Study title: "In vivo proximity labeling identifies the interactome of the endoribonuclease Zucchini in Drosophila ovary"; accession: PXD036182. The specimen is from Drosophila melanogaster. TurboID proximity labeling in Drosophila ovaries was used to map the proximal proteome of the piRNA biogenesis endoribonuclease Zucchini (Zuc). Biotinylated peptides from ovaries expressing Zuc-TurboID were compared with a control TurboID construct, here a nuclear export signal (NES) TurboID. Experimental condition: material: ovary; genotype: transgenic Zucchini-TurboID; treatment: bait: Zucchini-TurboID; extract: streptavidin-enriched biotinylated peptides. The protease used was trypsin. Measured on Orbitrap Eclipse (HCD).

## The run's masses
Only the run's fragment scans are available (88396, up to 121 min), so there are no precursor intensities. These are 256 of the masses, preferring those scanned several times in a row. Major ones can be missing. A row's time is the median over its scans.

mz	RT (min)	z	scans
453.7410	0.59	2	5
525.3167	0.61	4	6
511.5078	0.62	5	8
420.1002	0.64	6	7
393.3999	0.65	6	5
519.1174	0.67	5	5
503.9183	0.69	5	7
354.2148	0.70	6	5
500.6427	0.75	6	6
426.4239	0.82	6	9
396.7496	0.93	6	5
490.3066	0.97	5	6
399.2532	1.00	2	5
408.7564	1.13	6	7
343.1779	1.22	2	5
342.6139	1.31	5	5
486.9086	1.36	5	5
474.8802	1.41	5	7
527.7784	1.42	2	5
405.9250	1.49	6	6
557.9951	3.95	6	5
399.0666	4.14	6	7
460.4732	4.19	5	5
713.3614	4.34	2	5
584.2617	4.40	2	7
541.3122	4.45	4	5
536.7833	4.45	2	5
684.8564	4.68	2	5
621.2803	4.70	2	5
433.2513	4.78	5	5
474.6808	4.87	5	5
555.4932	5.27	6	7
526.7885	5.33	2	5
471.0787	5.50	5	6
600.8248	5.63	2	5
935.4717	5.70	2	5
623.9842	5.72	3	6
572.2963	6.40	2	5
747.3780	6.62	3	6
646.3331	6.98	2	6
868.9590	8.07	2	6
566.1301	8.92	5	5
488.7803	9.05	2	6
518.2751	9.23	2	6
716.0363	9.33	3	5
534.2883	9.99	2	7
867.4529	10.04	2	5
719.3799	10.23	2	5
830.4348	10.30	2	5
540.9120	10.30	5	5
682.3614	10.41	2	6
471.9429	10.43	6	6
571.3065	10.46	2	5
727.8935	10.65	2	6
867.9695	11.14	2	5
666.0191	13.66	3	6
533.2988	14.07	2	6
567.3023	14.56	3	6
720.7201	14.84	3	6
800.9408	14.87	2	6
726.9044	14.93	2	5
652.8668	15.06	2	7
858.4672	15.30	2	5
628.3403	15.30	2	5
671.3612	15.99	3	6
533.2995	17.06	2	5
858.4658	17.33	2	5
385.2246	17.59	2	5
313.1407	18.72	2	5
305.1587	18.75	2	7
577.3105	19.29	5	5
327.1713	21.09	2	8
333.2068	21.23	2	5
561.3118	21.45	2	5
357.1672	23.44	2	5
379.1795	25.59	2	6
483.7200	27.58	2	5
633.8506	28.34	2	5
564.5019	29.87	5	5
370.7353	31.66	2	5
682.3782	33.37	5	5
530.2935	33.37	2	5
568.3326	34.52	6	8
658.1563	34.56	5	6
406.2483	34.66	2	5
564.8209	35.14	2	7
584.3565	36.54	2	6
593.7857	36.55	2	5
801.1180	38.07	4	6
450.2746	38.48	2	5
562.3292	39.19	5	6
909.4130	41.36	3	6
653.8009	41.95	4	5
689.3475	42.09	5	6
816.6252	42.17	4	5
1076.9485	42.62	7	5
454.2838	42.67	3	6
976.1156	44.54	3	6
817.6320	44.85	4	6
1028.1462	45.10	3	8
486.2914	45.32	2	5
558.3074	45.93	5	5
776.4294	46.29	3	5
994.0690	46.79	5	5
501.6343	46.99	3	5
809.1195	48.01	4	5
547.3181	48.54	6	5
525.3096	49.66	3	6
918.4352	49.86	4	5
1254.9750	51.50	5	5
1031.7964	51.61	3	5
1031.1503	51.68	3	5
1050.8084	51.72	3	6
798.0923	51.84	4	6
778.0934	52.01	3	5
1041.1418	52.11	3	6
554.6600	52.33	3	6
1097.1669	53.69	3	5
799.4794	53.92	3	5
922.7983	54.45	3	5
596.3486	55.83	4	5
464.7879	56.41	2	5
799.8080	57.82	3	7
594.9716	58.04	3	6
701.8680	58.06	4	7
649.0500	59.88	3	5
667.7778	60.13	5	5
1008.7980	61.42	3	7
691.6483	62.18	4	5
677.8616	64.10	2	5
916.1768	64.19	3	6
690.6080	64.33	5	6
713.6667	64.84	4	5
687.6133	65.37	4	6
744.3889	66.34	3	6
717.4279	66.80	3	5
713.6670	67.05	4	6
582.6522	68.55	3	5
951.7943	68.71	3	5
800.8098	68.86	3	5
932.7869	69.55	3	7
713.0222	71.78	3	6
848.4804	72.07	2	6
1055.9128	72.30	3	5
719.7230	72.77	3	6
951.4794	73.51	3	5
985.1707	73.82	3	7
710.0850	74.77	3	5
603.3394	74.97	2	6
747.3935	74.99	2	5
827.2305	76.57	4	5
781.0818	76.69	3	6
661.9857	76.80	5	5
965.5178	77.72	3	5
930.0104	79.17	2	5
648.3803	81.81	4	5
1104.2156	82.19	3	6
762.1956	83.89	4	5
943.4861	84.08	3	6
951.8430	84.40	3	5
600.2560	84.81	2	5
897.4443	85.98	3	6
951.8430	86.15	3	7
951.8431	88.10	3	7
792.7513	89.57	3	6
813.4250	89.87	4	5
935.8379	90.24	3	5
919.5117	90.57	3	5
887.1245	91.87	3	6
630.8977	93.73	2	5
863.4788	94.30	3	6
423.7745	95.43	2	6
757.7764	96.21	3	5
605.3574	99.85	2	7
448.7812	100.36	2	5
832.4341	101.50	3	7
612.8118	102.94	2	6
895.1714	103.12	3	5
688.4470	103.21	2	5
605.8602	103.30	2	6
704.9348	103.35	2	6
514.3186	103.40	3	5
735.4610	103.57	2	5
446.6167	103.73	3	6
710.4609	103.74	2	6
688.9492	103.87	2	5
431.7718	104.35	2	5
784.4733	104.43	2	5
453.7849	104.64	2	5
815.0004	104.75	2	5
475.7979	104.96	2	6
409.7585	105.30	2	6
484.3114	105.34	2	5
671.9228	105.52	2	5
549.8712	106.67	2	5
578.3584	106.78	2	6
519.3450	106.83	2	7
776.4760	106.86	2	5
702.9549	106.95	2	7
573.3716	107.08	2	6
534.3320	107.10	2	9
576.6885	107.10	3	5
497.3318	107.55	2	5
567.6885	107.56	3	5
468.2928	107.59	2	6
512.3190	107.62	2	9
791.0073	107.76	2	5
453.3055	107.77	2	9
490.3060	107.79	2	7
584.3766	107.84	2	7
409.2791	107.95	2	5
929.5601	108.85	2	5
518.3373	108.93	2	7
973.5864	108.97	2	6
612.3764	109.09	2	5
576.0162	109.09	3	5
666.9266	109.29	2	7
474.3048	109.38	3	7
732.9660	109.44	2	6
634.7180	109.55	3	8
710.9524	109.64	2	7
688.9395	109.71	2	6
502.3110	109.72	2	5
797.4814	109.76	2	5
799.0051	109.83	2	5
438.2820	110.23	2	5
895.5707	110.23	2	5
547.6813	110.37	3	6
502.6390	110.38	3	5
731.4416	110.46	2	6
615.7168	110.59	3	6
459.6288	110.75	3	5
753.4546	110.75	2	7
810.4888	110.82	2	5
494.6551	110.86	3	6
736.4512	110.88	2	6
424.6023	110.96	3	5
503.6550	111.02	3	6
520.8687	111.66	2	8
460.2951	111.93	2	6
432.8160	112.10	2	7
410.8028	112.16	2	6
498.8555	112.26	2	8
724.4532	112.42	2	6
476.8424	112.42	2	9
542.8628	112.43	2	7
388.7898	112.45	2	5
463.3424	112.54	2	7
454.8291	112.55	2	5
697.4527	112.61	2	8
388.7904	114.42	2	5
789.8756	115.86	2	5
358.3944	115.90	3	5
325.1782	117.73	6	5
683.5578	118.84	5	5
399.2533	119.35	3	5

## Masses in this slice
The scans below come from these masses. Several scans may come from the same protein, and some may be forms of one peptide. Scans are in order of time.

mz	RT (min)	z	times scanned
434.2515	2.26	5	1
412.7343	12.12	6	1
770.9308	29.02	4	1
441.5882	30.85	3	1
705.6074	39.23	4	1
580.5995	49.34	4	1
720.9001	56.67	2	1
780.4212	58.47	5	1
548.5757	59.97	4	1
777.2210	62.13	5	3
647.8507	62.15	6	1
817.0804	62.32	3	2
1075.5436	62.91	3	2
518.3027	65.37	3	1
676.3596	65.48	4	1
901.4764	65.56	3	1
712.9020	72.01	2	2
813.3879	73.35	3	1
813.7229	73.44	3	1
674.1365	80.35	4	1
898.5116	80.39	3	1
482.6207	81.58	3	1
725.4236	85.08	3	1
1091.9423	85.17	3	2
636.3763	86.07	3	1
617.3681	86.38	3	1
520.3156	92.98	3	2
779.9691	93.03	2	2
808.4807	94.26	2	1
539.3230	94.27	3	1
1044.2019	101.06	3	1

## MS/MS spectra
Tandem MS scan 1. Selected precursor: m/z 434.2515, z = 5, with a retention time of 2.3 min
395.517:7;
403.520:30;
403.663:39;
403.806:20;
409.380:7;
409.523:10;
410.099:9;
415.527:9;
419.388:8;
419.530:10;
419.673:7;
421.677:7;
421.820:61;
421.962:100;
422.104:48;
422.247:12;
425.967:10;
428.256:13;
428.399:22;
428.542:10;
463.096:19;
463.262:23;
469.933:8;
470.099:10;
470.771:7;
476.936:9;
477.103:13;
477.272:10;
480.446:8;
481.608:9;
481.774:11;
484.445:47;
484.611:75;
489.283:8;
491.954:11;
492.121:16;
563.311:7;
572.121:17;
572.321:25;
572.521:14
Assigned peaks: none
ID: no confident match

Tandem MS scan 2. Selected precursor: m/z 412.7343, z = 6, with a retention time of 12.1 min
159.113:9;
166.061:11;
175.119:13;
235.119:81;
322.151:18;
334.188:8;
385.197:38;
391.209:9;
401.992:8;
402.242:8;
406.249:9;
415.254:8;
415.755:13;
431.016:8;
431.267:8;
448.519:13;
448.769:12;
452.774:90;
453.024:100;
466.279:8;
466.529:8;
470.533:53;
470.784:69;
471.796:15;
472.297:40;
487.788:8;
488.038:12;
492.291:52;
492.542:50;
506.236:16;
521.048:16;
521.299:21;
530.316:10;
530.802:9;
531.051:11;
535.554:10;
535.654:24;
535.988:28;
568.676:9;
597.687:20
Assigned peaks: none
ID: no confident match

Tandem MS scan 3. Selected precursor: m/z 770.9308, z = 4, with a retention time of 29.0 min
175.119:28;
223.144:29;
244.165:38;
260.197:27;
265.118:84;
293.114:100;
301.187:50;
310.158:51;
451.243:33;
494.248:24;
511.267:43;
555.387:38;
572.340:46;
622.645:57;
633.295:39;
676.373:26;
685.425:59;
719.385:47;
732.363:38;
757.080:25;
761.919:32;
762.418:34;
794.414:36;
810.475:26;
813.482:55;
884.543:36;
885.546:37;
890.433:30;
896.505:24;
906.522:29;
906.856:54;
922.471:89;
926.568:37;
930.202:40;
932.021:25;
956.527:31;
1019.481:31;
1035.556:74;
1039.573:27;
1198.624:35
Assigned peaks:
  244.165 y2+
  265.118 a2+
  293.114 b2+
  301.187 y3+
  572.340 y6+
  685.425 y7+
  813.482 y8+
  906.522 y24+++
  906.856 y24+++ 13C
  926.568 y9+
  930.202 y25+++
  956.527 b16++
ID: YEAPLVNTRLRKAYVHNELQIASIGPK
Confidence: highly likely, 90%
From: NADH-ubiquinone oxidoreductase 75 kDa subunit, mitochondrial (ND-75, Q94511)

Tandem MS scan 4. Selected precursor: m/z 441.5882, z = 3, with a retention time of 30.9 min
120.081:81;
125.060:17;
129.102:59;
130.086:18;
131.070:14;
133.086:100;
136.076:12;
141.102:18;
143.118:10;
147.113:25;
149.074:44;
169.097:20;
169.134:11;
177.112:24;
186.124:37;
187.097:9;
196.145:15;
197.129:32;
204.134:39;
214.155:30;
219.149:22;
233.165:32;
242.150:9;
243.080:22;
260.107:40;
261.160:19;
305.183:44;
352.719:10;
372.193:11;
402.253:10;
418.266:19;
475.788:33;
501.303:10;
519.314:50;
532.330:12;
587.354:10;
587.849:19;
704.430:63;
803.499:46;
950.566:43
Assigned peaks:
  120.081 F immonium
  129.102 y1-H2O+
  130.086 y1-NH3+
  147.113 y1+
  243.080 b2-NH3+
  260.107 b2+
  475.788 y8++
  532.330 y9++
  950.566 y8+
ID: QMIKSVVDKFK
Confidence: highly likely, 90%
From: RNA-binding protein 4F (Rnp4F, Q9W4D2)

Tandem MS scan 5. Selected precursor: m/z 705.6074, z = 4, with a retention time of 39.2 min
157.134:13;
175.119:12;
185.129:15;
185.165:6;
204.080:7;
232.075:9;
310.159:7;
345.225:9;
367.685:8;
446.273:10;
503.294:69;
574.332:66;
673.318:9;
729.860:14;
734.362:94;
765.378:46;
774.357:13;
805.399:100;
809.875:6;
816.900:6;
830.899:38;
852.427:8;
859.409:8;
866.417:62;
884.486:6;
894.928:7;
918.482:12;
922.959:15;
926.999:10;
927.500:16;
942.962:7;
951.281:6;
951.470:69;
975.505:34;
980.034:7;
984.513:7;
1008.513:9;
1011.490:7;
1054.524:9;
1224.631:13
Assigned peaks:
  816.900 b15++
  852.427 b16++
  866.417 y14++
  922.959 y15++
  942.962 y16-NH3++
  951.470 y16++
  1011.490 y17-NH3++
ID: M(ox)LPQTPPHGLK(ac)VMSGAEENRHYLR
Confidence: highly likely, 90%
From: GM10231p (Dmel\CG8281, Q9VSB8)

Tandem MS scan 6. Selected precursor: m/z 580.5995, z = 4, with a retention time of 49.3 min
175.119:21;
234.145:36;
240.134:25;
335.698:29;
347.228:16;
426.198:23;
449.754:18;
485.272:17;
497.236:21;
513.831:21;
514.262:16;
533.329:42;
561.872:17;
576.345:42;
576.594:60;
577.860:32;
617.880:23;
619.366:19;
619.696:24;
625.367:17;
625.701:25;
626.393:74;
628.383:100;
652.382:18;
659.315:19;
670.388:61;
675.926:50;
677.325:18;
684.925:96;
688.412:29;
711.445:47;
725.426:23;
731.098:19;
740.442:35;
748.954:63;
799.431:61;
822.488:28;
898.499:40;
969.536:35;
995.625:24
Assigned peaks:
  234.145 y2+
  240.134 b2-NH3+
  335.698 y6++
  347.228 y3+
  449.754 y8++
  485.272 y9++
  533.329 y5+
  561.872 b10++
  576.345 p-NH3++++
  576.594 p-NH3++++ 13C
  617.880 b11-NH3++
  625.367 b17+++
  625.701 b17+++ 13C
  626.393 b11++
  652.382 y6-H2O+
  670.388 y6+
  675.926 b12++
  688.412 y19+++
  711.445 b13++
  731.098 y20+++
  799.431 y7+
  898.499 y8+
  969.536 y9+
ID: KQLILARSVLEVAVEHSVLSK
Confidence: almost certain, 99%
From: 26S proteasome non-ATPase regulatory subunit 8 (Rpn12, Q9V436)

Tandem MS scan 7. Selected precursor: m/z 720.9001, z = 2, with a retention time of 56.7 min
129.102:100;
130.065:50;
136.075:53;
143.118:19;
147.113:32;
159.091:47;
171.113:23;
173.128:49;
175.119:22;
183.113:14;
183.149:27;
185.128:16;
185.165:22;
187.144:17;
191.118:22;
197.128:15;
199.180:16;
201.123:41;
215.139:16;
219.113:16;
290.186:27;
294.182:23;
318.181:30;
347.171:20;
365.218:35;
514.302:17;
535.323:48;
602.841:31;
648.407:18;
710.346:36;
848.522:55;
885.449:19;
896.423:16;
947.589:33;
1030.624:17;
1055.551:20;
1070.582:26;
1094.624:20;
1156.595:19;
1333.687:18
Assigned peaks:
  129.102 y1-H2O+
  147.113 y1+
  191.118 a2+
  219.113 b2+
  294.182 y2+
  347.171 b3+
  365.218 y3+
  535.323 y5+
  602.841 y11-H2O++
  648.407 y6+
  848.522 y8+
  947.589 y9+
  1030.624 y10-CH4SO+
  1094.624 y10+
ID: FAQM(ox)VSLIGIAFK
Confidence: almost certain, 99%
From: RNA-binding protein 4F (Rnp4F, Q9W4D2)

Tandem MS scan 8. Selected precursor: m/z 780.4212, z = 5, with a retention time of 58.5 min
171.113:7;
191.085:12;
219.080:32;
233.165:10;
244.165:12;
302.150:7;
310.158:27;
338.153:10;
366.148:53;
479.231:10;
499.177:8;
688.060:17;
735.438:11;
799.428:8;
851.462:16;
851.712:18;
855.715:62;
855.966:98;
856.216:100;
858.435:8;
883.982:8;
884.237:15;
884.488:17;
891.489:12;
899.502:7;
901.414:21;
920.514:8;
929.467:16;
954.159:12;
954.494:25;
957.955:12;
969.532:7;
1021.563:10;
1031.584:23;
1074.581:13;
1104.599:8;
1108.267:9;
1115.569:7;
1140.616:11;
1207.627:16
Assigned peaks:
  191.085 a2+
  219.080 b2+
  302.150 b3-CH4SO+
  338.153 a3+
  366.148 b3+
  479.231 b4+
  799.428 y7+
  969.532 y9+
  1074.581 y30+++
  1108.267 y31+++
  1140.616 y32+++
ID: M(ox)AFLPTDGNDAQSSKKQLILARSVLEVAVEHSVLSK
Confidence: about even, 60%
From: 26S proteasome non-ATPase regulatory subunit 8 (Rpn12, Q9V436), if the peptide is right

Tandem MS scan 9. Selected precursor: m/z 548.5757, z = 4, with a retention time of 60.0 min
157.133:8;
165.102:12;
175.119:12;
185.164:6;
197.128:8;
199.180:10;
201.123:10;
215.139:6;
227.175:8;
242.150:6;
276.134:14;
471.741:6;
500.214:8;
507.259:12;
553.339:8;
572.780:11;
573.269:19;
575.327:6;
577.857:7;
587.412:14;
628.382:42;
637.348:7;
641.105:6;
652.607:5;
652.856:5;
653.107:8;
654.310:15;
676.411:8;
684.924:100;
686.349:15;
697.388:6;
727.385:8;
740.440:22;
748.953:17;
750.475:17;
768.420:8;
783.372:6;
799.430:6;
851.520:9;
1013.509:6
Assigned peaks:
  215.139 y4-NH3++
  242.150 b2+
  553.339 b10-H2O++
  575.327 y16+++
  799.430 y7+
ID: QLILARSVLEVAVEHSVLSK
Confidence: about even, 60%
From: 26S proteasome non-ATPase regulatory subunit 8 (Rpn12, Q9V436), if the peptide is right
Further peaks fit a co-eluting peptide: SPISVAAAAIYMASQASEHKR (4+), giving y1+ 175.119, b8+ 697.388, y6+ 727.385, b9+ 768.420, y9+ 1013.509

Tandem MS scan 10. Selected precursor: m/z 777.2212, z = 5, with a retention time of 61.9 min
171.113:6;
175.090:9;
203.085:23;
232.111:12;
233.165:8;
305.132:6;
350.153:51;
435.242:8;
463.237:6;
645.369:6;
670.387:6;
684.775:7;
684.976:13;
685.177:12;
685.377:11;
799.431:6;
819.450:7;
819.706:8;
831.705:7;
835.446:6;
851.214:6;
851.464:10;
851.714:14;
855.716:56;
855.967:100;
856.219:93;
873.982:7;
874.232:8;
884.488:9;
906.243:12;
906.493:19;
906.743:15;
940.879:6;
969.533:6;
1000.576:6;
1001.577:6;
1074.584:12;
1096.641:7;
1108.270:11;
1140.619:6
Relative to scan 6, the neutral mass is about 1562.70 Da heavier. The peaks in common include that scan's y6+, y7+ and y9+.
Assigned peaks:
  175.090 a2+
  203.085 b2+
  350.153 b3+
  435.242 a4+
  463.237 b4+
  670.387 y6+
  799.431 y7+
  940.879 y26+++
  969.533 y9+
  1074.584 y30+++
  1108.270 y31+++
  1140.619 y32+++
ID: MAFLPTDGNDAQSSKKQLILARSVLEVAVEHSVLSK
Confidence: highly likely, 90%
From: 26S proteasome non-ATPase regulatory subunit 8 (Rpn12, Q9V436)

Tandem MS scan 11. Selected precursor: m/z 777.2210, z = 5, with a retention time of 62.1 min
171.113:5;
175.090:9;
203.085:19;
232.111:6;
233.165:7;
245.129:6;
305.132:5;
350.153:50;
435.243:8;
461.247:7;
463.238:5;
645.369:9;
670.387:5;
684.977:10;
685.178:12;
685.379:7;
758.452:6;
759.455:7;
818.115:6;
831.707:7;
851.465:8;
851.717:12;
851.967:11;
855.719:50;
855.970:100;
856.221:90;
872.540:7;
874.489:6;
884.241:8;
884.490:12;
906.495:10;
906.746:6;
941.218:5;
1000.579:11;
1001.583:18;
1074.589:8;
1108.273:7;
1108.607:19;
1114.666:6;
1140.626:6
Same precursor as scan 10 and at about the same time. Shared peaks include that scan's b2+, b3+, b4+, y6+, y30+++, y31+++ and y32+++.
Assigned peaks:
  175.090 a2+
  203.085 b2+
  350.153 b3+
  435.243 a4+
  463.238 b4+
  670.387 y6+
  1074.589 y30+++
  1108.273 y31+++
  1108.607 y31+++ 13C
  1140.626 y32+++
ID: MAFLPTDGNDAQSSKKQLILARSVLEVAVEHSVLSK
Confidence: about even, 60%
From: 26S proteasome non-ATPase regulatory subunit 8 (Rpn12, Q9V436), if the peptide is right

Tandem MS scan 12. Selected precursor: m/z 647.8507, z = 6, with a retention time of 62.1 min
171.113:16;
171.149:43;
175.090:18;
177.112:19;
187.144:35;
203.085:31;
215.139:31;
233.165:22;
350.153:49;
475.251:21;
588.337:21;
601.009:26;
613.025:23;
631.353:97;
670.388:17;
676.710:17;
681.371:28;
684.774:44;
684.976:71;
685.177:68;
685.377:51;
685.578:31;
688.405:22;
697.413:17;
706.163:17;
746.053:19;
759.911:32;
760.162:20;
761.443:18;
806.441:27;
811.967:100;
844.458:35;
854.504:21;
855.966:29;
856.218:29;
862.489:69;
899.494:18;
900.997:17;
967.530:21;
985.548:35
The same neutral mass as scan 10, at another charge and at about the same time. The peaks in common include scan 10's b2+, b3+ and y6+.
Assigned peaks:
  175.090 a2+
  203.085 b2+
  215.139 y4-NH3++
  350.153 b3+
  613.025 y17+++
  670.388 y6+
  688.405 y19+++
  862.489 y16++
ID: MAFLPTDGNDAQSSKKQLILARSVLEVAVEHSVLSK
Confidence: about even, 60%
From: 26S proteasome non-ATPase regulatory subunit 8 (Rpn12, Q9V436), if the peptide is right

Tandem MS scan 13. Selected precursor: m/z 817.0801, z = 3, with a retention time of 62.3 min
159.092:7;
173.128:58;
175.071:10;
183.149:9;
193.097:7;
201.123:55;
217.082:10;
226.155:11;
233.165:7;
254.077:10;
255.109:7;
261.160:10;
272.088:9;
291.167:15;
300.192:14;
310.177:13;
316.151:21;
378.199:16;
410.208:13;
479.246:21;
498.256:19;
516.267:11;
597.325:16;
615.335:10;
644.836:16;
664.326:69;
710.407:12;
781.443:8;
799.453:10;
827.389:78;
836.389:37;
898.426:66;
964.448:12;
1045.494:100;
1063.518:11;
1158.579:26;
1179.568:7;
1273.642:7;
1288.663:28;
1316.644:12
Assigned peaks:
  173.128 a2+
  175.071 internal SS
  201.123 b2+
  217.082 internal TD
  233.165 internal IF-CO
  261.160 internal IF
  291.167 y3+
  300.192 b3+
  316.151 internal VTD
  378.199 y4+
  479.246 y5+
  498.256 b5-H2O+
  516.267 b5+
  597.325 b6-H2O+
  615.335 b6+
  664.326 y7+
  710.407 b7-H2O+
  781.443 b8-H2O+
  799.453 b8+
  827.389 y8+
  898.426 y9+
  1045.494 y10+
  1158.579 y11+
  1273.642 b13-H2O+
  1316.644 y13+
ID: SIVTDVLAGYNGTIFAYGQTSSGK
Confidence: almost certain, 99%
From: Kinesin heavy chain (Khc, P17210)

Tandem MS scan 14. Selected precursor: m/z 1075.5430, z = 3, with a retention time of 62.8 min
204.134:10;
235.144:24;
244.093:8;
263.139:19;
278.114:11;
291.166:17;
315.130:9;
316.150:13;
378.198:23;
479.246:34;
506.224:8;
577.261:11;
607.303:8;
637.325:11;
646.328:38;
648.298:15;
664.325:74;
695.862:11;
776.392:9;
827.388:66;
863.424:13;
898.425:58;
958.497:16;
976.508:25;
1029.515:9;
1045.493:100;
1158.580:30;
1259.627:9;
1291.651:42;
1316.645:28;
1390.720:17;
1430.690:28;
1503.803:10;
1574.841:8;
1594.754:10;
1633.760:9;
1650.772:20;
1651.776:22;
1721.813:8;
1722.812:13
Against scan 13, this peptide measures about 775.39 Da heavier. Shared peaks include that scan's y4+, y5+, y7+, y8+, y9+, y10+, y11+ and y13+. Moved by the same mass: that scan's b2+ to 976.508 (b9+ here), b5+ to 1291.651 (b12+ here), b6+ to 1390.720 (b13+ here), b8+ to 1574.841 (b15+ here).
Assigned peaks:
  204.134 y2+
  235.144 a2+
  244.093 internal NE
  263.139 b2+
  278.114 internal YN
  291.166 y3+
  315.130 internal NEA
  316.150 internal VTD
  378.198 y4+
  479.246 y5+
  506.224 b4+
  577.261 b5+
  607.303 y6+
  637.325 b12-H2O++
  646.328 b12++
  648.298 b6+
  664.325 y7+
  695.862 b13++
  776.392 b7+
  827.388 y8+
  863.424 b8+
  898.425 y9+
  958.497 b9-H2O+
  976.508 b9+
  1045.493 y10+
  1158.580 y11+
  1259.627 y12+
  1291.651 b12+
  1316.645 y13+
  1390.720 b13+
  1430.690 y14+
  1503.803 b14+
  1574.841 b15+
  1633.760 y16-NH3+
  1650.772 y16+
  1651.776 y16+ 13C
  1721.813 y17+
  1722.812 y17+ 13C
ID: VYNEAAKSIVTDVLAGYNGTIFAYGQTSSGK
Confidence: almost certain, 99%
From: Kinesin heavy chain (Khc, P17210)

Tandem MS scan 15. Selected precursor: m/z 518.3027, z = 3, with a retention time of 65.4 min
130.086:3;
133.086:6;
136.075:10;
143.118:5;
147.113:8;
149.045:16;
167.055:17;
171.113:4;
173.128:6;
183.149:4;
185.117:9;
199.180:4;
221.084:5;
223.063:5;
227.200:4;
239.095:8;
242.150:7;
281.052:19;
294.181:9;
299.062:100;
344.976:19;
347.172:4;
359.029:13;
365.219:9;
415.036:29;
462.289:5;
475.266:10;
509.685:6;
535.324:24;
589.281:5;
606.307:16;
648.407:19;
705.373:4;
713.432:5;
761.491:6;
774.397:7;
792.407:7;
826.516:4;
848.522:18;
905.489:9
Against scan 7, this peptide measures about 112.10 Da heavier. Recurring here: scan 7's y1+, y2+, y3+, y5+, y6+ and y8+.
Assigned peaks:
  130.086 y1-NH3+
  147.113 y1+
  242.150 internal GIA
  294.181 y2+
  347.172 internal FAQ
  365.219 y3+
  475.266 b4+
  535.324 y5+
  589.281 b5-NH3+
  606.307 b5+
  648.407 y6+
  705.373 b6+
  761.491 y7+
  774.397 b7-H2O+
  792.407 b7+
  848.522 y8+
  905.489 b8+
ID: KFAQMVSLIGIAFK
Confidence: almost certain, 99%
From: RNA-binding protein 4F (Rnp4F, Q9W4D2)

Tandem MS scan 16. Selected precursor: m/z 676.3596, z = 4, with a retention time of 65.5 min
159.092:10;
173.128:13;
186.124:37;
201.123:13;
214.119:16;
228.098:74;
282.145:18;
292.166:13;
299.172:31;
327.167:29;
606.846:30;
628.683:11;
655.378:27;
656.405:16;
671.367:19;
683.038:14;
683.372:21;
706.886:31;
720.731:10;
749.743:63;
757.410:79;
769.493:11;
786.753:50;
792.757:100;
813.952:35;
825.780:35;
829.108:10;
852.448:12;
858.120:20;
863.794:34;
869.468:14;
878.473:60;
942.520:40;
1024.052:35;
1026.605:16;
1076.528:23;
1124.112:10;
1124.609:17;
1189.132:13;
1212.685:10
Assigned peaks:
  159.092 W immonium
  173.128 internal SL-CO
  186.124 internal NV-CO
  201.123 internal SL
  214.119 internal NV
  228.098 b2+
  292.166 internal YK
  299.172 a3+
  327.167 b3+
  606.846 y10++
  628.683 y16+++
  655.378 y6+
  671.367 y11++
  683.038 y17+++
  683.372 y17+++ 13C
  706.886 y12++
  720.731 y18+++
  749.743 y19+++
  757.410 y13++
  792.757 y20+++
  813.952 y14++
  825.780 y21+++
  863.794 y22+++
  869.468 y15-H2O++
  878.473 y15++
  942.520 y16++
  1024.052 y17++
  1026.605 y9+
  1076.528 b9+
  1124.112 y19++
  1124.609 y19++ 13C
  1212.685 y10+
ID: (ac)-ANVESLYKELTAEWSKRPPNTVK
Confidence: almost certain, 99%
From: 26S proteasome non-ATPase regulatory subunit 8 (Rpn12, Q9V436)

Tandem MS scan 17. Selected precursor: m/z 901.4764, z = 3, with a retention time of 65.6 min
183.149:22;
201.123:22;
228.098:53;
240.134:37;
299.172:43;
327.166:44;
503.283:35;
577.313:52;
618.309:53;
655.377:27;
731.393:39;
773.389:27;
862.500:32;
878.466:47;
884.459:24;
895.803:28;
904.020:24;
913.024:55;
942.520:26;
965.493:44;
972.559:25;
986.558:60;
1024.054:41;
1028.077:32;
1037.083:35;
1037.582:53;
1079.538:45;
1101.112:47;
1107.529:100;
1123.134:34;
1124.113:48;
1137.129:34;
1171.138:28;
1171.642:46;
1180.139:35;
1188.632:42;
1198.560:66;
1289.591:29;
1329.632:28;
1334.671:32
The same neutral mass as scan 16, in a different charge state and at about the same time. Shared peaks include that scan's b2+, b3+, y6+, y15++, y16++, y17++ and y19++.
Assigned peaks:
  228.098 b2+
  299.172 a3+
  327.166 b3+
  655.377 y6+
  878.466 y15++
  895.803 p-NH3+++
  942.520 y16++
  1024.054 y17++
  1124.113 y19++
  1188.632 y20++
ID: (ac)-ANVESLYKELTAEWSKRPPNTVK
Confidence: highly likely, 90%
From: 26S proteasome non-ATPase regulatory subunit 8 (Rpn12, Q9V436)

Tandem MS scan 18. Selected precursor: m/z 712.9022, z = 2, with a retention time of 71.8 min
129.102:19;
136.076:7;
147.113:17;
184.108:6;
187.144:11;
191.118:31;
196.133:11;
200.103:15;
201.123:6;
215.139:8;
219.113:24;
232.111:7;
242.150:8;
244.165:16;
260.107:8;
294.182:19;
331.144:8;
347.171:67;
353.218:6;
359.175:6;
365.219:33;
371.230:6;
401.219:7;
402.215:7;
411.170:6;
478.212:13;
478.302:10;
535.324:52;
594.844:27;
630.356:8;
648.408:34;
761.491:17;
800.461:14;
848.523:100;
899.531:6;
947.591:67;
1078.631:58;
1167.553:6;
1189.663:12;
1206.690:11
Compared with scan 7, this peptide measures about 16.00 Da lighter. Recurring here: that scan's b3+, y1+, y2+, y3+, y5+, y6+, y8+ and y9+. Moved by the same mass: scan 7's y10+ to 1078.631.
Assigned peaks:
  129.102 y1-H2O+
  147.113 y1+
  191.118 a2+
  200.103 internal AQ
  201.123 internal SL
  219.113 b2+
  232.111 internal QM-CO
  242.150 internal GIA
  260.107 internal QM
  294.182 y2+
  331.144 internal AQM
  347.171 b3+
  359.175 internal QMV
  365.219 y3+
  371.230 internal SLIG
  478.212 b4+
  478.302 y4+
  535.324 y5+
  594.844 y11-H2O++
  630.356 y12-H2O++
  648.408 y6+
  761.491 y7+
  848.523 y8+
  947.591 y9+
  1078.631 y10+
  1189.663 y11-NH3+
  1206.690 y11+
ID: FAQMVSLIGIAFK
Confidence: almost certain, 99%
From: RNA-binding protein 4F (Rnp4F, Q9W4D2)

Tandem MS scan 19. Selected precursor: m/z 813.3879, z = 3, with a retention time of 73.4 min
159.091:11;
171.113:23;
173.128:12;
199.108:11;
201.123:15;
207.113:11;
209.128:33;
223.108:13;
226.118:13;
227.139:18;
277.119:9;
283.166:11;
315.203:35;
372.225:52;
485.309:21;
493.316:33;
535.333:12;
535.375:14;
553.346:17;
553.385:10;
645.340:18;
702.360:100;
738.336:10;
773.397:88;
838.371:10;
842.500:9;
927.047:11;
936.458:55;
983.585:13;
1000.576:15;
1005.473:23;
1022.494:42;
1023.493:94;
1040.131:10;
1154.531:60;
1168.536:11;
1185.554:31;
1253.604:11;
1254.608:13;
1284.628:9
Assigned peaks:
  171.113 internal LG
  201.123 y2-NH3+
  226.118 internal GPA
  277.119 internal FE
  315.203 y3+
  372.225 y4+
  485.309 y5+
  645.340 y6+
  702.360 y7+
  773.397 y8+
  838.371 b7+
  936.458 y9+
  1005.473 b9-NH3+
  1022.494 b9+
  1023.493 y10+
  1154.531 y11+
  1168.536 b10-NH3+
  1185.554 b10+
  1253.604 y12+
  1254.608 y12+ 13C
  1284.628 b11+
ID: GVFEQNYLAYVMSYAGC(cam)LGPAK
Confidence: almost certain, 99%
From: Alkaline phosphatase 4 (Alp4, Q24238)

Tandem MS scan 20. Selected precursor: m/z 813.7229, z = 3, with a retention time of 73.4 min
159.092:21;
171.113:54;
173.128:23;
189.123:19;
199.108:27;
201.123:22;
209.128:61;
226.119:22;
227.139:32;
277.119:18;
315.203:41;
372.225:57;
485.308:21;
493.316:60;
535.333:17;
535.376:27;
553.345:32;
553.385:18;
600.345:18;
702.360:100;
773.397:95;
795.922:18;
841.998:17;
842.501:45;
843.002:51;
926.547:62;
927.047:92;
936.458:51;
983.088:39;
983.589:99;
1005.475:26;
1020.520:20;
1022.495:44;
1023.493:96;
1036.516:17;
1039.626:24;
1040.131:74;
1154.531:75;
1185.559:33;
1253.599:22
Assigned peaks:
  171.113 internal LG
  201.123 y2-NH3+
  226.119 internal GPA
  277.119 internal FE
  315.203 y3+
  372.225 y4+
  485.308 y5+
  702.360 y7+
  773.397 y8+
  936.458 y9+
  1005.475 b9-NH3+
  1022.495 b9+
  1023.493 y10+
  1154.531 y11+
  1185.559 b10+
  1253.599 y12+
ID: GVFEQNYLAYVMSYAGC(cam)LGPAK selected as M+1
Confidence: highly likely, 90%
From: Alkaline phosphatase 4 (Alp4, Q24238)

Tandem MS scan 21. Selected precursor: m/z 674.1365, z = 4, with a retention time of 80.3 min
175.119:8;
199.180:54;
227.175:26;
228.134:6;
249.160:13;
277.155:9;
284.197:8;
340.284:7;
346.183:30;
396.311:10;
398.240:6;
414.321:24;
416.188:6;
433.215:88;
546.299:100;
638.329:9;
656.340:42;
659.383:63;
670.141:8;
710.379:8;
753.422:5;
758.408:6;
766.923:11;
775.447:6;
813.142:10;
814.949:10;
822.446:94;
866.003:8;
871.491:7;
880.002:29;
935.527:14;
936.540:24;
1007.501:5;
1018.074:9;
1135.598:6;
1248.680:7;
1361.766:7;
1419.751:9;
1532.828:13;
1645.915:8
Assigned peaks:
  175.119 y1+
  199.180 a2+
  227.175 b2+
  228.134 internal LN
  249.160 internal LY-CO
  277.155 internal LY
  284.197 b3+
  346.183 y3+
  398.240 internal LGLN
  416.188 y4-NH3+
  433.215 y4+
  546.299 y5+
  659.383 y6+
  814.949 b15-NH3++
  822.446 y7+
  871.491 b16-NH3++
  880.002 b16++
  935.527 y8+
  936.540 b17++
  1007.501 b9+
  1018.074 b18++
  1135.598 b10+
  1248.680 b11+
  1361.766 b12+
  1645.915 b15+
ID: IIGESESKYKLLGLNLLYLLSGNR
Confidence: almost certain, 98%
From: 26S proteasome non-ATPase regulatory subunit 8 (Rpn12, Q9V436)

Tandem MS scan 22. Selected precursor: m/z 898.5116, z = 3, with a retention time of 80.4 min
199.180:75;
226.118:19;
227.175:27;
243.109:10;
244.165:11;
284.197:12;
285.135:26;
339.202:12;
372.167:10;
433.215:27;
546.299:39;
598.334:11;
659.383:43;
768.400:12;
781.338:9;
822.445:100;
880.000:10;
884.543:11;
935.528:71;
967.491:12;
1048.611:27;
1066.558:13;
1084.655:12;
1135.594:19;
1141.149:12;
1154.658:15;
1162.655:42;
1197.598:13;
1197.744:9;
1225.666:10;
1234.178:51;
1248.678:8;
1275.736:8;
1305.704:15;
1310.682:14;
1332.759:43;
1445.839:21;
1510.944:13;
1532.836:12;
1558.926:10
Same neutral mass as scan 21, in a different charge state and at about the same time. Shared peaks include scan 21's b10+, b11+, b16++, y4+, y5+, y6+, y7+ and y8+.
Assigned peaks:
  199.180 a2+
  227.175 b2+
  284.197 b3+
  433.215 y4+
  546.299 y5+
  659.383 y6+
  822.445 y7+
  880.000 b16++
  935.528 y8+
  1048.611 y9+
  1135.594 b10+
  1141.149 y20++
  1162.655 y10+
  1225.666 y22-NH3++
  1234.178 y22++
  1248.678 b11+
  1275.736 y11+
  1332.759 y12+
  1445.839 y13+
  1558.926 y14+
ID: IIGESESKYKLLGLNLLYLLSGNR
Confidence: almost certain, 99%
From: 26S proteasome non-ATPase regulatory subunit 8 (Rpn12, Q9V436)

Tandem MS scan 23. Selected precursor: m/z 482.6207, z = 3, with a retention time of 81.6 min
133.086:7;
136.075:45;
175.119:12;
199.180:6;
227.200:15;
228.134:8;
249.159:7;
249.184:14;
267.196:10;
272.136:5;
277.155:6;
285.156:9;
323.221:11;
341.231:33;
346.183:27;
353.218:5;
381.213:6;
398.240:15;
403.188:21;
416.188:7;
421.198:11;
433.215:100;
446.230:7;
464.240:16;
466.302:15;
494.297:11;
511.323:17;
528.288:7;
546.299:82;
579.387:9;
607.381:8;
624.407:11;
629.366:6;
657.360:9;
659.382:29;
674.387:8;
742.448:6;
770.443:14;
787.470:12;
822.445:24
Compared with scan 22, this peptide measures about 1247.67 Da lighter. The peaks in common include that scan's y4+, y5+, y6+ and y7+.
Assigned peaks:
  136.075 Y immonium
  175.119 y1+
  228.134 internal LN
  249.159 internal LY-CO
  272.136 y2-NH3+
  277.155 internal LY
  285.156 internal GLN
  346.183 y3+
  381.213 b4-NH3+
  398.240 b4+
  416.188 y4-NH3+
  433.215 y4+
  494.297 b5-NH3+
  511.323 b5+
  528.288 y5-H2O+
  546.299 y5+
  607.381 b6-NH3+
  624.407 b6+
  629.366 y11-H2O++
  659.382 y6+
  770.443 b7-NH3+
  787.470 b7+
  822.445 y7+
ID: LGLNLLYLLSGNR
Confidence: almost certain, 99%
From: 26S proteasome non-ATPase regulatory subunit 8 (Rpn12, Q9V436)

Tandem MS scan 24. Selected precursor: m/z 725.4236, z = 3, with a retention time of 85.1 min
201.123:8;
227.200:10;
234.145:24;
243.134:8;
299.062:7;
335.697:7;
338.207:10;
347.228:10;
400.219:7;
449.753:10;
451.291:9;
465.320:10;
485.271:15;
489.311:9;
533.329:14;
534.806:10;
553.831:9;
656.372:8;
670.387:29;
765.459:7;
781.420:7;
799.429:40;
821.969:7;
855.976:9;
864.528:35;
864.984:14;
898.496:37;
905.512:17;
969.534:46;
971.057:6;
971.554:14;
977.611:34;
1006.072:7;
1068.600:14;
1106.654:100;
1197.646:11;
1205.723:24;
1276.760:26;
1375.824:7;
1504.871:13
Relative to scan 6, this peptide measures about 145.12 Da lighter. Shared peaks include scan 6's y5+, y6+, y6++, y7+, y8+, y8++, y9+ and y9++. Shifted by that mass, divided by the ion's charge: that scan's b10++ to 489.311 (b9++ here), b11++ to 553.831 (b10++ here).
Assigned peaks:
  201.123 internal LS
  234.145 y2+
  243.134 internal LE
  335.697 y6++
  338.207 b3+
  347.228 y3+
  400.219 y7++
  449.753 y8++
  451.291 b4+
  485.271 y9++
  489.311 b9++
  533.329 y5+
  534.806 y10++
  553.831 b10++
  670.387 y6+
  765.459 b7+
  781.420 y7-H2O+
  799.429 y7+
  855.976 b16-H2O++
  864.528 b8+
  864.984 b16++
  898.496 y8+
  905.512 b17-H2O++
  969.534 y9+
  971.057 b18++
  971.554 b18++ 13C
  977.611 b9+
  1006.072 b19-NH3++
  1068.600 y10+
  1106.654 b10+
  1197.646 y11+
  1205.723 b11+
  1276.760 b12+
  1375.824 b13+
  1504.871 b14+
ID: (pyro)-QLILARSVLEVAVEHSVLSK
Confidence: almost certain, 99%
From: 26S proteasome non-ATPase regulatory subunit 8 (Rpn12, Q9V436)

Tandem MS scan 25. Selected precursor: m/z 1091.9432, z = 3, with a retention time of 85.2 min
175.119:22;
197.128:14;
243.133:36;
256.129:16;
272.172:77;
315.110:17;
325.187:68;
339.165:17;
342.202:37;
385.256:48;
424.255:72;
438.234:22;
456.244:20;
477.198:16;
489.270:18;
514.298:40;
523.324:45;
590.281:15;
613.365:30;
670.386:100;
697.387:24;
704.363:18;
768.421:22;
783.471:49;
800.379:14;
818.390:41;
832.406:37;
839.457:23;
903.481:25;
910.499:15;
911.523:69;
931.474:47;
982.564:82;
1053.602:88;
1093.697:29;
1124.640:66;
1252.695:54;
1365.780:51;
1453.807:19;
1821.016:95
Assigned peaks:
  175.119 y1+
  197.128 internal PV
  243.133 b2+
  256.129 internal PGT
  272.172 y2+
  325.187 internal PVQ
  342.202 b3+
  385.256 y3+
  424.255 internal PVQV
  456.244 internal PGTTV
  477.198 internal FVDD
  489.270 b4+
  514.298 y4+
  523.324 internal PVQVV
  613.365 y5+
  670.386 y6+
  783.471 y7+
  800.379 b7-H2O+
  818.390 b7+
  903.481 a8+
  911.523 y8+
  931.474 b8+
  982.564 y9+
  1053.602 y10+
  1124.640 y11+
  1252.695 y12+
  1365.780 y13+
  1821.016 y18+
ID: IEVFVDDIPVQVVPGTTVLQAAAQIGVEIPR
Confidence: almost certain, 99%
From: NADH-ubiquinone oxidoreductase 75 kDa subunit, mitochondrial (ND-75, Q94511)

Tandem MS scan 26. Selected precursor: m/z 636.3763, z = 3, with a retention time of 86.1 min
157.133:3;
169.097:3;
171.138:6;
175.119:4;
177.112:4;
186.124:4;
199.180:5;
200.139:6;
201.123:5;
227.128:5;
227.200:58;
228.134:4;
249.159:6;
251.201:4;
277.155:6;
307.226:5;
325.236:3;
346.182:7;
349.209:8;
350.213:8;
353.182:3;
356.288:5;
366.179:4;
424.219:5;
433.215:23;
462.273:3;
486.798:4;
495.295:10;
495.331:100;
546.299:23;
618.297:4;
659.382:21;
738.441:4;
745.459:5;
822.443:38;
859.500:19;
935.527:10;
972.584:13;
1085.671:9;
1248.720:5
Assigned peaks:
  175.119 y1+
  346.182 y3+
  433.215 y4+
  462.273 b3+
  486.798 b8++
  546.299 y5+
  659.382 y6+
  745.459 b6+
  822.443 y7+
  859.500 b7+
  935.527 y8+
  972.584 b8+
  1085.671 b9+
  1248.720 b10+
ID: (cam)-YKLLGLNLLYLLSGNR
Confidence: about even, 45%
Next best: YK(cam)LLGLNLLYLLSGNR (less likely, 20%)
From: 26S proteasome non-ATPase regulatory subunit 8 (Rpn12, Q9V436), if the peptide is right

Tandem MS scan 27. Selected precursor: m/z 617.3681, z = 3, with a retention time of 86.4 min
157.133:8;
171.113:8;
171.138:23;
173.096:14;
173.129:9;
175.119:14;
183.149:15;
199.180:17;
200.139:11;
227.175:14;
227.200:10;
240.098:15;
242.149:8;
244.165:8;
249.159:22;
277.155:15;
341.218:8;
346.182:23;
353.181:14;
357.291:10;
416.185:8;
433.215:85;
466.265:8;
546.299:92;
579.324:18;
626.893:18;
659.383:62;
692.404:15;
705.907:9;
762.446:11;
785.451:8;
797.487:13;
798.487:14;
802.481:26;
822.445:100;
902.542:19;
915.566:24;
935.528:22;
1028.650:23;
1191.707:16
Compared with scan 23, this peptide measures about 404.24 Da heavier. Shared peaks include that scan's y1+, y3+, y4+, y5+, y6+ and y7+. Shifted by that mass: scan 23's b4+ to 802.481 (b7+ here), b5+ to 915.566 (b8+ here), b6+ to 1028.650 (b9+ here), b7+ to 1191.707 (b10+ here).
Assigned peaks:
  171.113 internal LG
  175.119 y1+
  199.180 internal LL-CO
  227.175 internal LL
  249.159 internal LY-CO
  277.155 internal LY
  341.218 internal LNL
  346.182 y3+
  416.185 y4-NH3+
  433.215 y4+
  546.299 y5+
  659.383 y6+
  785.451 b7-NH3+
  802.481 b7+
  822.445 y7+
  915.566 b8+
  935.528 y8+
  1028.650 b9+
  1191.707 b10+
ID: YKLLGLNLLYLLSGNR
Confidence: almost certain, 98%
From: 26S proteasome non-ATPase regulatory subunit 8 (Rpn12, Q9V436)

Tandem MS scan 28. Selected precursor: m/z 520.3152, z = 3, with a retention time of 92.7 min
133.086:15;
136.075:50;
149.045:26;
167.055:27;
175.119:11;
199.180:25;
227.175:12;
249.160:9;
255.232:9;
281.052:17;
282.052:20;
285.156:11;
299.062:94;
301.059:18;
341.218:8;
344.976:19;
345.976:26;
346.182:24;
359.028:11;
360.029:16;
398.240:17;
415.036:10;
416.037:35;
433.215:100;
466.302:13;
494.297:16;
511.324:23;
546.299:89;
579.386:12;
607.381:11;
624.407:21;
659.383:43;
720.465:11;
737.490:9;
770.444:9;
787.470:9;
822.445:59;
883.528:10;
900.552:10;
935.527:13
Against scan 23, this peptide measures about 113.08 Da heavier. Shared peaks include that scan's y1+, y3+, y4+, y5+, y6+ and y7+. Moved by the same mass: scan 23's b4+ to 511.324 (b5+ here), b5+ to 624.407 (b6+ here), b6+ to 737.490 (b7+ here), b7+ to 900.552 (b8+ here).
Assigned peaks:
  136.075 Y immonium
  175.119 y1+
  199.180 a2+
  227.175 b2+
  285.156 internal GLN
  341.218 internal LNL
  346.182 y3+
  398.240 internal LGLN
  433.215 y4+
  494.297 b5-NH3+
  511.324 b5+
  546.299 y5+
  607.381 b6-NH3+
  624.407 b6+
  659.383 y6+
  720.465 b7-NH3+
  737.490 b7+
  822.445 y7+
  883.528 b8-NH3+
  900.552 b8+
  935.527 y8+
ID: LLGLNLLYLLSGNR
Confidence: almost certain, 98%
From: 26S proteasome non-ATPase regulatory subunit 8 (Rpn12, Q9V436)

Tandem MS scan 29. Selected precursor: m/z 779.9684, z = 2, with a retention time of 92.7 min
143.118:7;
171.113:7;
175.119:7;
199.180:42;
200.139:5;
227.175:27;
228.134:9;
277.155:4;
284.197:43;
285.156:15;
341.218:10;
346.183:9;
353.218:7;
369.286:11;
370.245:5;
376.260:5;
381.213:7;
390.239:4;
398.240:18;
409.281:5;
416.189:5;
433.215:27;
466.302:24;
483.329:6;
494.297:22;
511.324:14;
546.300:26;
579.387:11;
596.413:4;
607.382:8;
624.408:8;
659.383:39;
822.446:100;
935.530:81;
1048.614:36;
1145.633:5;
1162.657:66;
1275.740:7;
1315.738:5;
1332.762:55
Same neutral mass as scan 28, at another charge and at about the same time. The peaks in common include scan 28's b6+, y1+, y3+, y4+, y5+, y6+, y7+ and y8+.
Assigned peaks:
  143.118 internal LG-CO
  171.113 internal LG
  175.119 y1+
  199.180 a2+
  200.139 internal LN-CO
  227.175 b2+
  228.134 internal LN
  277.155 internal LY
  284.197 b3+
  285.156 internal GLN
  341.218 internal LNL
  346.183 y3+
  390.239 internal LLY
  398.240 internal LGLN
  416.189 y4-NH3+
  433.215 y4+
  483.329 a5+
  494.297 b5-NH3+
  511.324 b5+
  546.300 y5+
  596.413 a6+
  607.382 b6-NH3+
  624.408 b6+
  659.383 y6+
  822.446 y7+
  935.530 y8+
  1048.614 y9+
  1145.633 y10-NH3+
  1162.657 y10+
  1275.740 y11+
  1315.738 y12-NH3+
  1332.762 y12+
ID: LLGLNLLYLLSGNR
Confidence: almost certain, 99%
From: 26S proteasome non-ATPase regulatory subunit 8 (Rpn12, Q9V436)

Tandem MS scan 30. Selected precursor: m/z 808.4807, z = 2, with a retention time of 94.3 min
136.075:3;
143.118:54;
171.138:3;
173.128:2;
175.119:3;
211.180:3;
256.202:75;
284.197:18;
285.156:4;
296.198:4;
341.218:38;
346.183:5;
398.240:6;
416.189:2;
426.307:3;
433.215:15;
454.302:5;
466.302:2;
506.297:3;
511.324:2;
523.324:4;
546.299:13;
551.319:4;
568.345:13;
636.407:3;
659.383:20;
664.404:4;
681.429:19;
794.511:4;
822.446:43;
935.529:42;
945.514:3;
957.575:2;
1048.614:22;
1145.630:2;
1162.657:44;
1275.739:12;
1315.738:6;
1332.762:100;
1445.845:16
Compared with scan 28, the neutral mass is about 57.02 Da heavier. Recurring here: scan 28's y1+, y3+, y4+, y5+, y6+, y7+ and y8+. Moved by the same mass: scan 28's b2+ to 284.197, b5+ to 568.345, b6+ to 681.429, b7+ to 794.511, b8+ to 957.575.
Assigned peaks:
  136.075 Y immonium
  143.118 a1+
  175.119 y1+
  256.202 a2+
  284.197 b2+
  285.156 internal GLN
  341.218 b3+
  346.183 y3+
  398.240 internal LGLN
  416.189 y4-NH3+
  426.307 a4+
  433.215 y4+
  454.302 b4+
  546.299 y5+
  551.319 b5-NH3+
  568.345 b5+
  659.383 y6+
  664.404 b6-NH3+
  681.429 b6+
  794.511 b7+
  822.446 y7+
  935.529 y8+
  957.575 b8+
  1048.614 y9+
  1145.630 y10-NH3+
  1162.657 y10+
  1275.739 y11+
  1315.738 y12-NH3+
  1332.762 y12+
  1445.845 y13+
ID: (cam)-LLGLNLLYLLSGNR
Confidence: more likely than not, 80%
From: 26S proteasome non-ATPase regulatory subunit 8 (Rpn12, Q9V436), if the peptide is right

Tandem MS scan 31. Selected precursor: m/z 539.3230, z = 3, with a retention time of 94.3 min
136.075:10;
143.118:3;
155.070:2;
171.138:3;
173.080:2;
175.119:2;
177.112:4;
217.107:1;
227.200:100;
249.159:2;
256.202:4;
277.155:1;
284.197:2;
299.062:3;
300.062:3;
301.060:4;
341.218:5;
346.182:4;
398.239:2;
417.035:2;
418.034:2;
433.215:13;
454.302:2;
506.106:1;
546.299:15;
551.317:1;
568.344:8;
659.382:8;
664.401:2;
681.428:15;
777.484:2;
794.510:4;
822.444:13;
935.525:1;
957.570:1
Relative to scan 28, this peptide measures about 57.02 Da heavier. Shared peaks include that scan's y1+, y3+, y4+, y5+, y6+, y7+ and y8+. Shifted by that mass: that scan's b2+ to 284.197, b5+ to 568.344, b6+ to 681.428, b7+ to 794.510, b8+ to 957.570.
Assigned peaks:
  136.075 Y immonium
  143.118 a1+
  175.119 y1+
  249.159 internal LY-CO
  256.202 a2+
  277.155 internal LY
  284.197 b2+
  341.218 b3+
  346.182 y3+
  398.239 internal LGLN
  433.215 y4+
  454.302 b4+
  546.299 y5+
  551.317 b5-NH3+
  568.344 b5+
  659.382 y6+
  664.401 b6-NH3+
  681.428 b6+
  777.484 b7-NH3+
  794.510 b7+
  822.444 y7+
  935.525 y8+
  957.570 b8+
ID: (cam)-LLGLNLLYLLSGNR
Confidence: more likely than not, 70%
From: 26S proteasome non-ATPase regulatory subunit 8 (Rpn12, Q9V436), if the peptide is right

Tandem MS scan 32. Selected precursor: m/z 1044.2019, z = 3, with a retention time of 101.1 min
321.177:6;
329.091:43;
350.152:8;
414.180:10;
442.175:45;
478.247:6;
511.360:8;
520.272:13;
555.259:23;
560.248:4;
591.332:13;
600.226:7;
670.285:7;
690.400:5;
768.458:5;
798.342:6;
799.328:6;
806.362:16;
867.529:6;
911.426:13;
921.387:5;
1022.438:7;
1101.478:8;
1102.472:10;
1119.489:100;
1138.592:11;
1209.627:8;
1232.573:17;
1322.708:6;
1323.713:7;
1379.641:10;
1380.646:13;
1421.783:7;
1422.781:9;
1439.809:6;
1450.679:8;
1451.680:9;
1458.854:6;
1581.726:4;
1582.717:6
Assigned peaks:
  321.177 y3+
  329.091 b3+
  350.152 internal MAF
  414.180 a4+
  442.175 b4+
  478.247 internal KMAF
  520.272 y5+
  555.259 b5+
  560.248 y11++
  600.226 internal PTDGND
  670.285 b6+
  798.342 b7+
  806.362 y8+
  911.426 b8+
  921.387 y9+
  1022.438 y10+
  1101.478 y11-H2O+
  1102.472 y11-NH3+
  1119.489 y11+
  1138.592 b10+
  1209.627 b11+
  1232.573 y12+
  1322.708 b12+
  1323.713 b12+ 13C
  1379.641 y13+
  1380.646 y13+ 13C
  1421.783 b13+
  1422.781 b13+ 13C
  1450.679 y14+
  1451.680 y14+ 13C
  1581.726 y15+
  1582.717 y15+ 13C
ID: C(cam)GQ(-nh3)LLDQLKVALVKMAFLPTDGNDAQSSK
Confidence: more likely than not, 75%
From: 26S proteasome non-ATPase regulatory subunit 8 (Rpn12, Q9V436), if the peptide is right

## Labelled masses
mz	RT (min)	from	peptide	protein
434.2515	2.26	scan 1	unlabelled	-
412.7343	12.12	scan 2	unlabelled	-
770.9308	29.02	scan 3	YEAPLVNTRLRKAYVHNELQIASIGPK	ND-75
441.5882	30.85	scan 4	QMIKSVVDKFK	Rnp4F
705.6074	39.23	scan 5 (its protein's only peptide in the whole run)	M(ox)LPQTPPHGLK(ac)VMSGAEENRHYLR	GM10231p (Q9VSB8) (rests on one peptide)
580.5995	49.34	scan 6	KQLILARSVLEVAVEHSVLSK	Rpn12
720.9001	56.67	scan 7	FAQM(ox)VSLIGIAFK	Rnp4F
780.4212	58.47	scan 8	M(ox)AFLPTDGNDAQSSKKQLILARSVLEVAVEHSVLSK (uncertain)	Rpn12, if the peptide is right
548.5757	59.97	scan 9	QLILARSVLEVAVEHSVLSK (uncertain)	Rpn12, if the peptide is right
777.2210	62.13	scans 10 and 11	MAFLPTDGNDAQSSKKQLILARSVLEVAVEHSVLSK	Rpn12
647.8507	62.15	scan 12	MAFLPTDGNDAQSSKKQLILARSVLEVAVEHSVLSK (uncertain)	Rpn12, if the peptide is right
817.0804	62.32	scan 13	SIVTDVLAGYNGTIFAYGQTSSGK	Khc
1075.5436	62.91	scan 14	VYNEAAKSIVTDVLAGYNGTIFAYGQTSSGK	Khc
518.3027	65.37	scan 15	KFAQMVSLIGIAFK	Rnp4F
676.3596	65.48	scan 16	(ac)-ANVESLYKELTAEWSKRPPNTVK	Rpn12
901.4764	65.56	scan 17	(ac)-ANVESLYKELTAEWSKRPPNTVK	Rpn12
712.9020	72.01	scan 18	FAQMVSLIGIAFK	Rnp4F
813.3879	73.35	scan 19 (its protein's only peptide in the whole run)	GVFEQNYLAYVMSYAGC(cam)LGPAK	Alp4 (rests on one peptide)
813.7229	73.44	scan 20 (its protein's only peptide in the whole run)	GVFEQNYLAYVMSYAGC(cam)LGPAK selected as M+1	Alp4 (rests on one peptide)
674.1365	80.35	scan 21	IIGESESKYKLLGLNLLYLLSGNR	Rpn12
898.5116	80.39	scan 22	IIGESESKYKLLGLNLLYLLSGNR	Rpn12
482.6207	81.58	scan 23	LGLNLLYLLSGNR	Rpn12
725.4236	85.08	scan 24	(pyro)-QLILARSVLEVAVEHSVLSK	Rpn12
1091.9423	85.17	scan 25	IEVFVDDIPVQVVPGTTVLQAAAQIGVEIPR	ND-75
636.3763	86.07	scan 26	(cam)-YKLLGLNLLYLLSGNR (only a guess)	Rpn12, if the peptide is right
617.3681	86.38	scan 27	YKLLGLNLLYLLSGNR	Rpn12
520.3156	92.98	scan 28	LLGLNLLYLLSGNR	Rpn12
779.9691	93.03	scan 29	LLGLNLLYLLSGNR	Rpn12
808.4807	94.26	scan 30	(cam)-LLGLNLLYLLSGNR (uncertain)	Rpn12, if the peptide is right
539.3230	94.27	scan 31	(cam)-LLGLNLLYLLSGNR (uncertain)	Rpn12, if the peptide is right
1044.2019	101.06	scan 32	C(cam)GQ(-nh3)LLDQLKVALVKMAFLPTDGNDAQSSK (uncertain)	Rpn12, if the peptide is right

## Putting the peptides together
- Scans 3 and 25: 2 peptides of NADH-ubiquinone oxidoreductase 75 kDa subunit, mitochondrial (ND-75, Q94511). These scans cover residues 42-72 and 420-446 of its 731 residues.
- Scans 4, 7, 15 and 18: 3 peptides of RNA-binding protein 4F (Rnp4F, Q9W4D2). These scans cover residues 164-177 and 311-321 of its 941 residues.
- Scans 6, 10, 16, 17, 21, 22, 23, 24, 27, 28 and 29: 8 peptides of 26S proteasome non-ATPase regulatory subunit 8 (Rpn12, Q9V436). These scans cover residues 2-24, 39-74 and 96-119 of its 264 residues. Scans 8, 9, 11, 12, 26, 30, 31 and 32 may belong here too.
- Scans 13 and 14: 2 peptides of Kinesin heavy chain (Khc, P17210). These scans cover residues 68-98 of its 975 residues.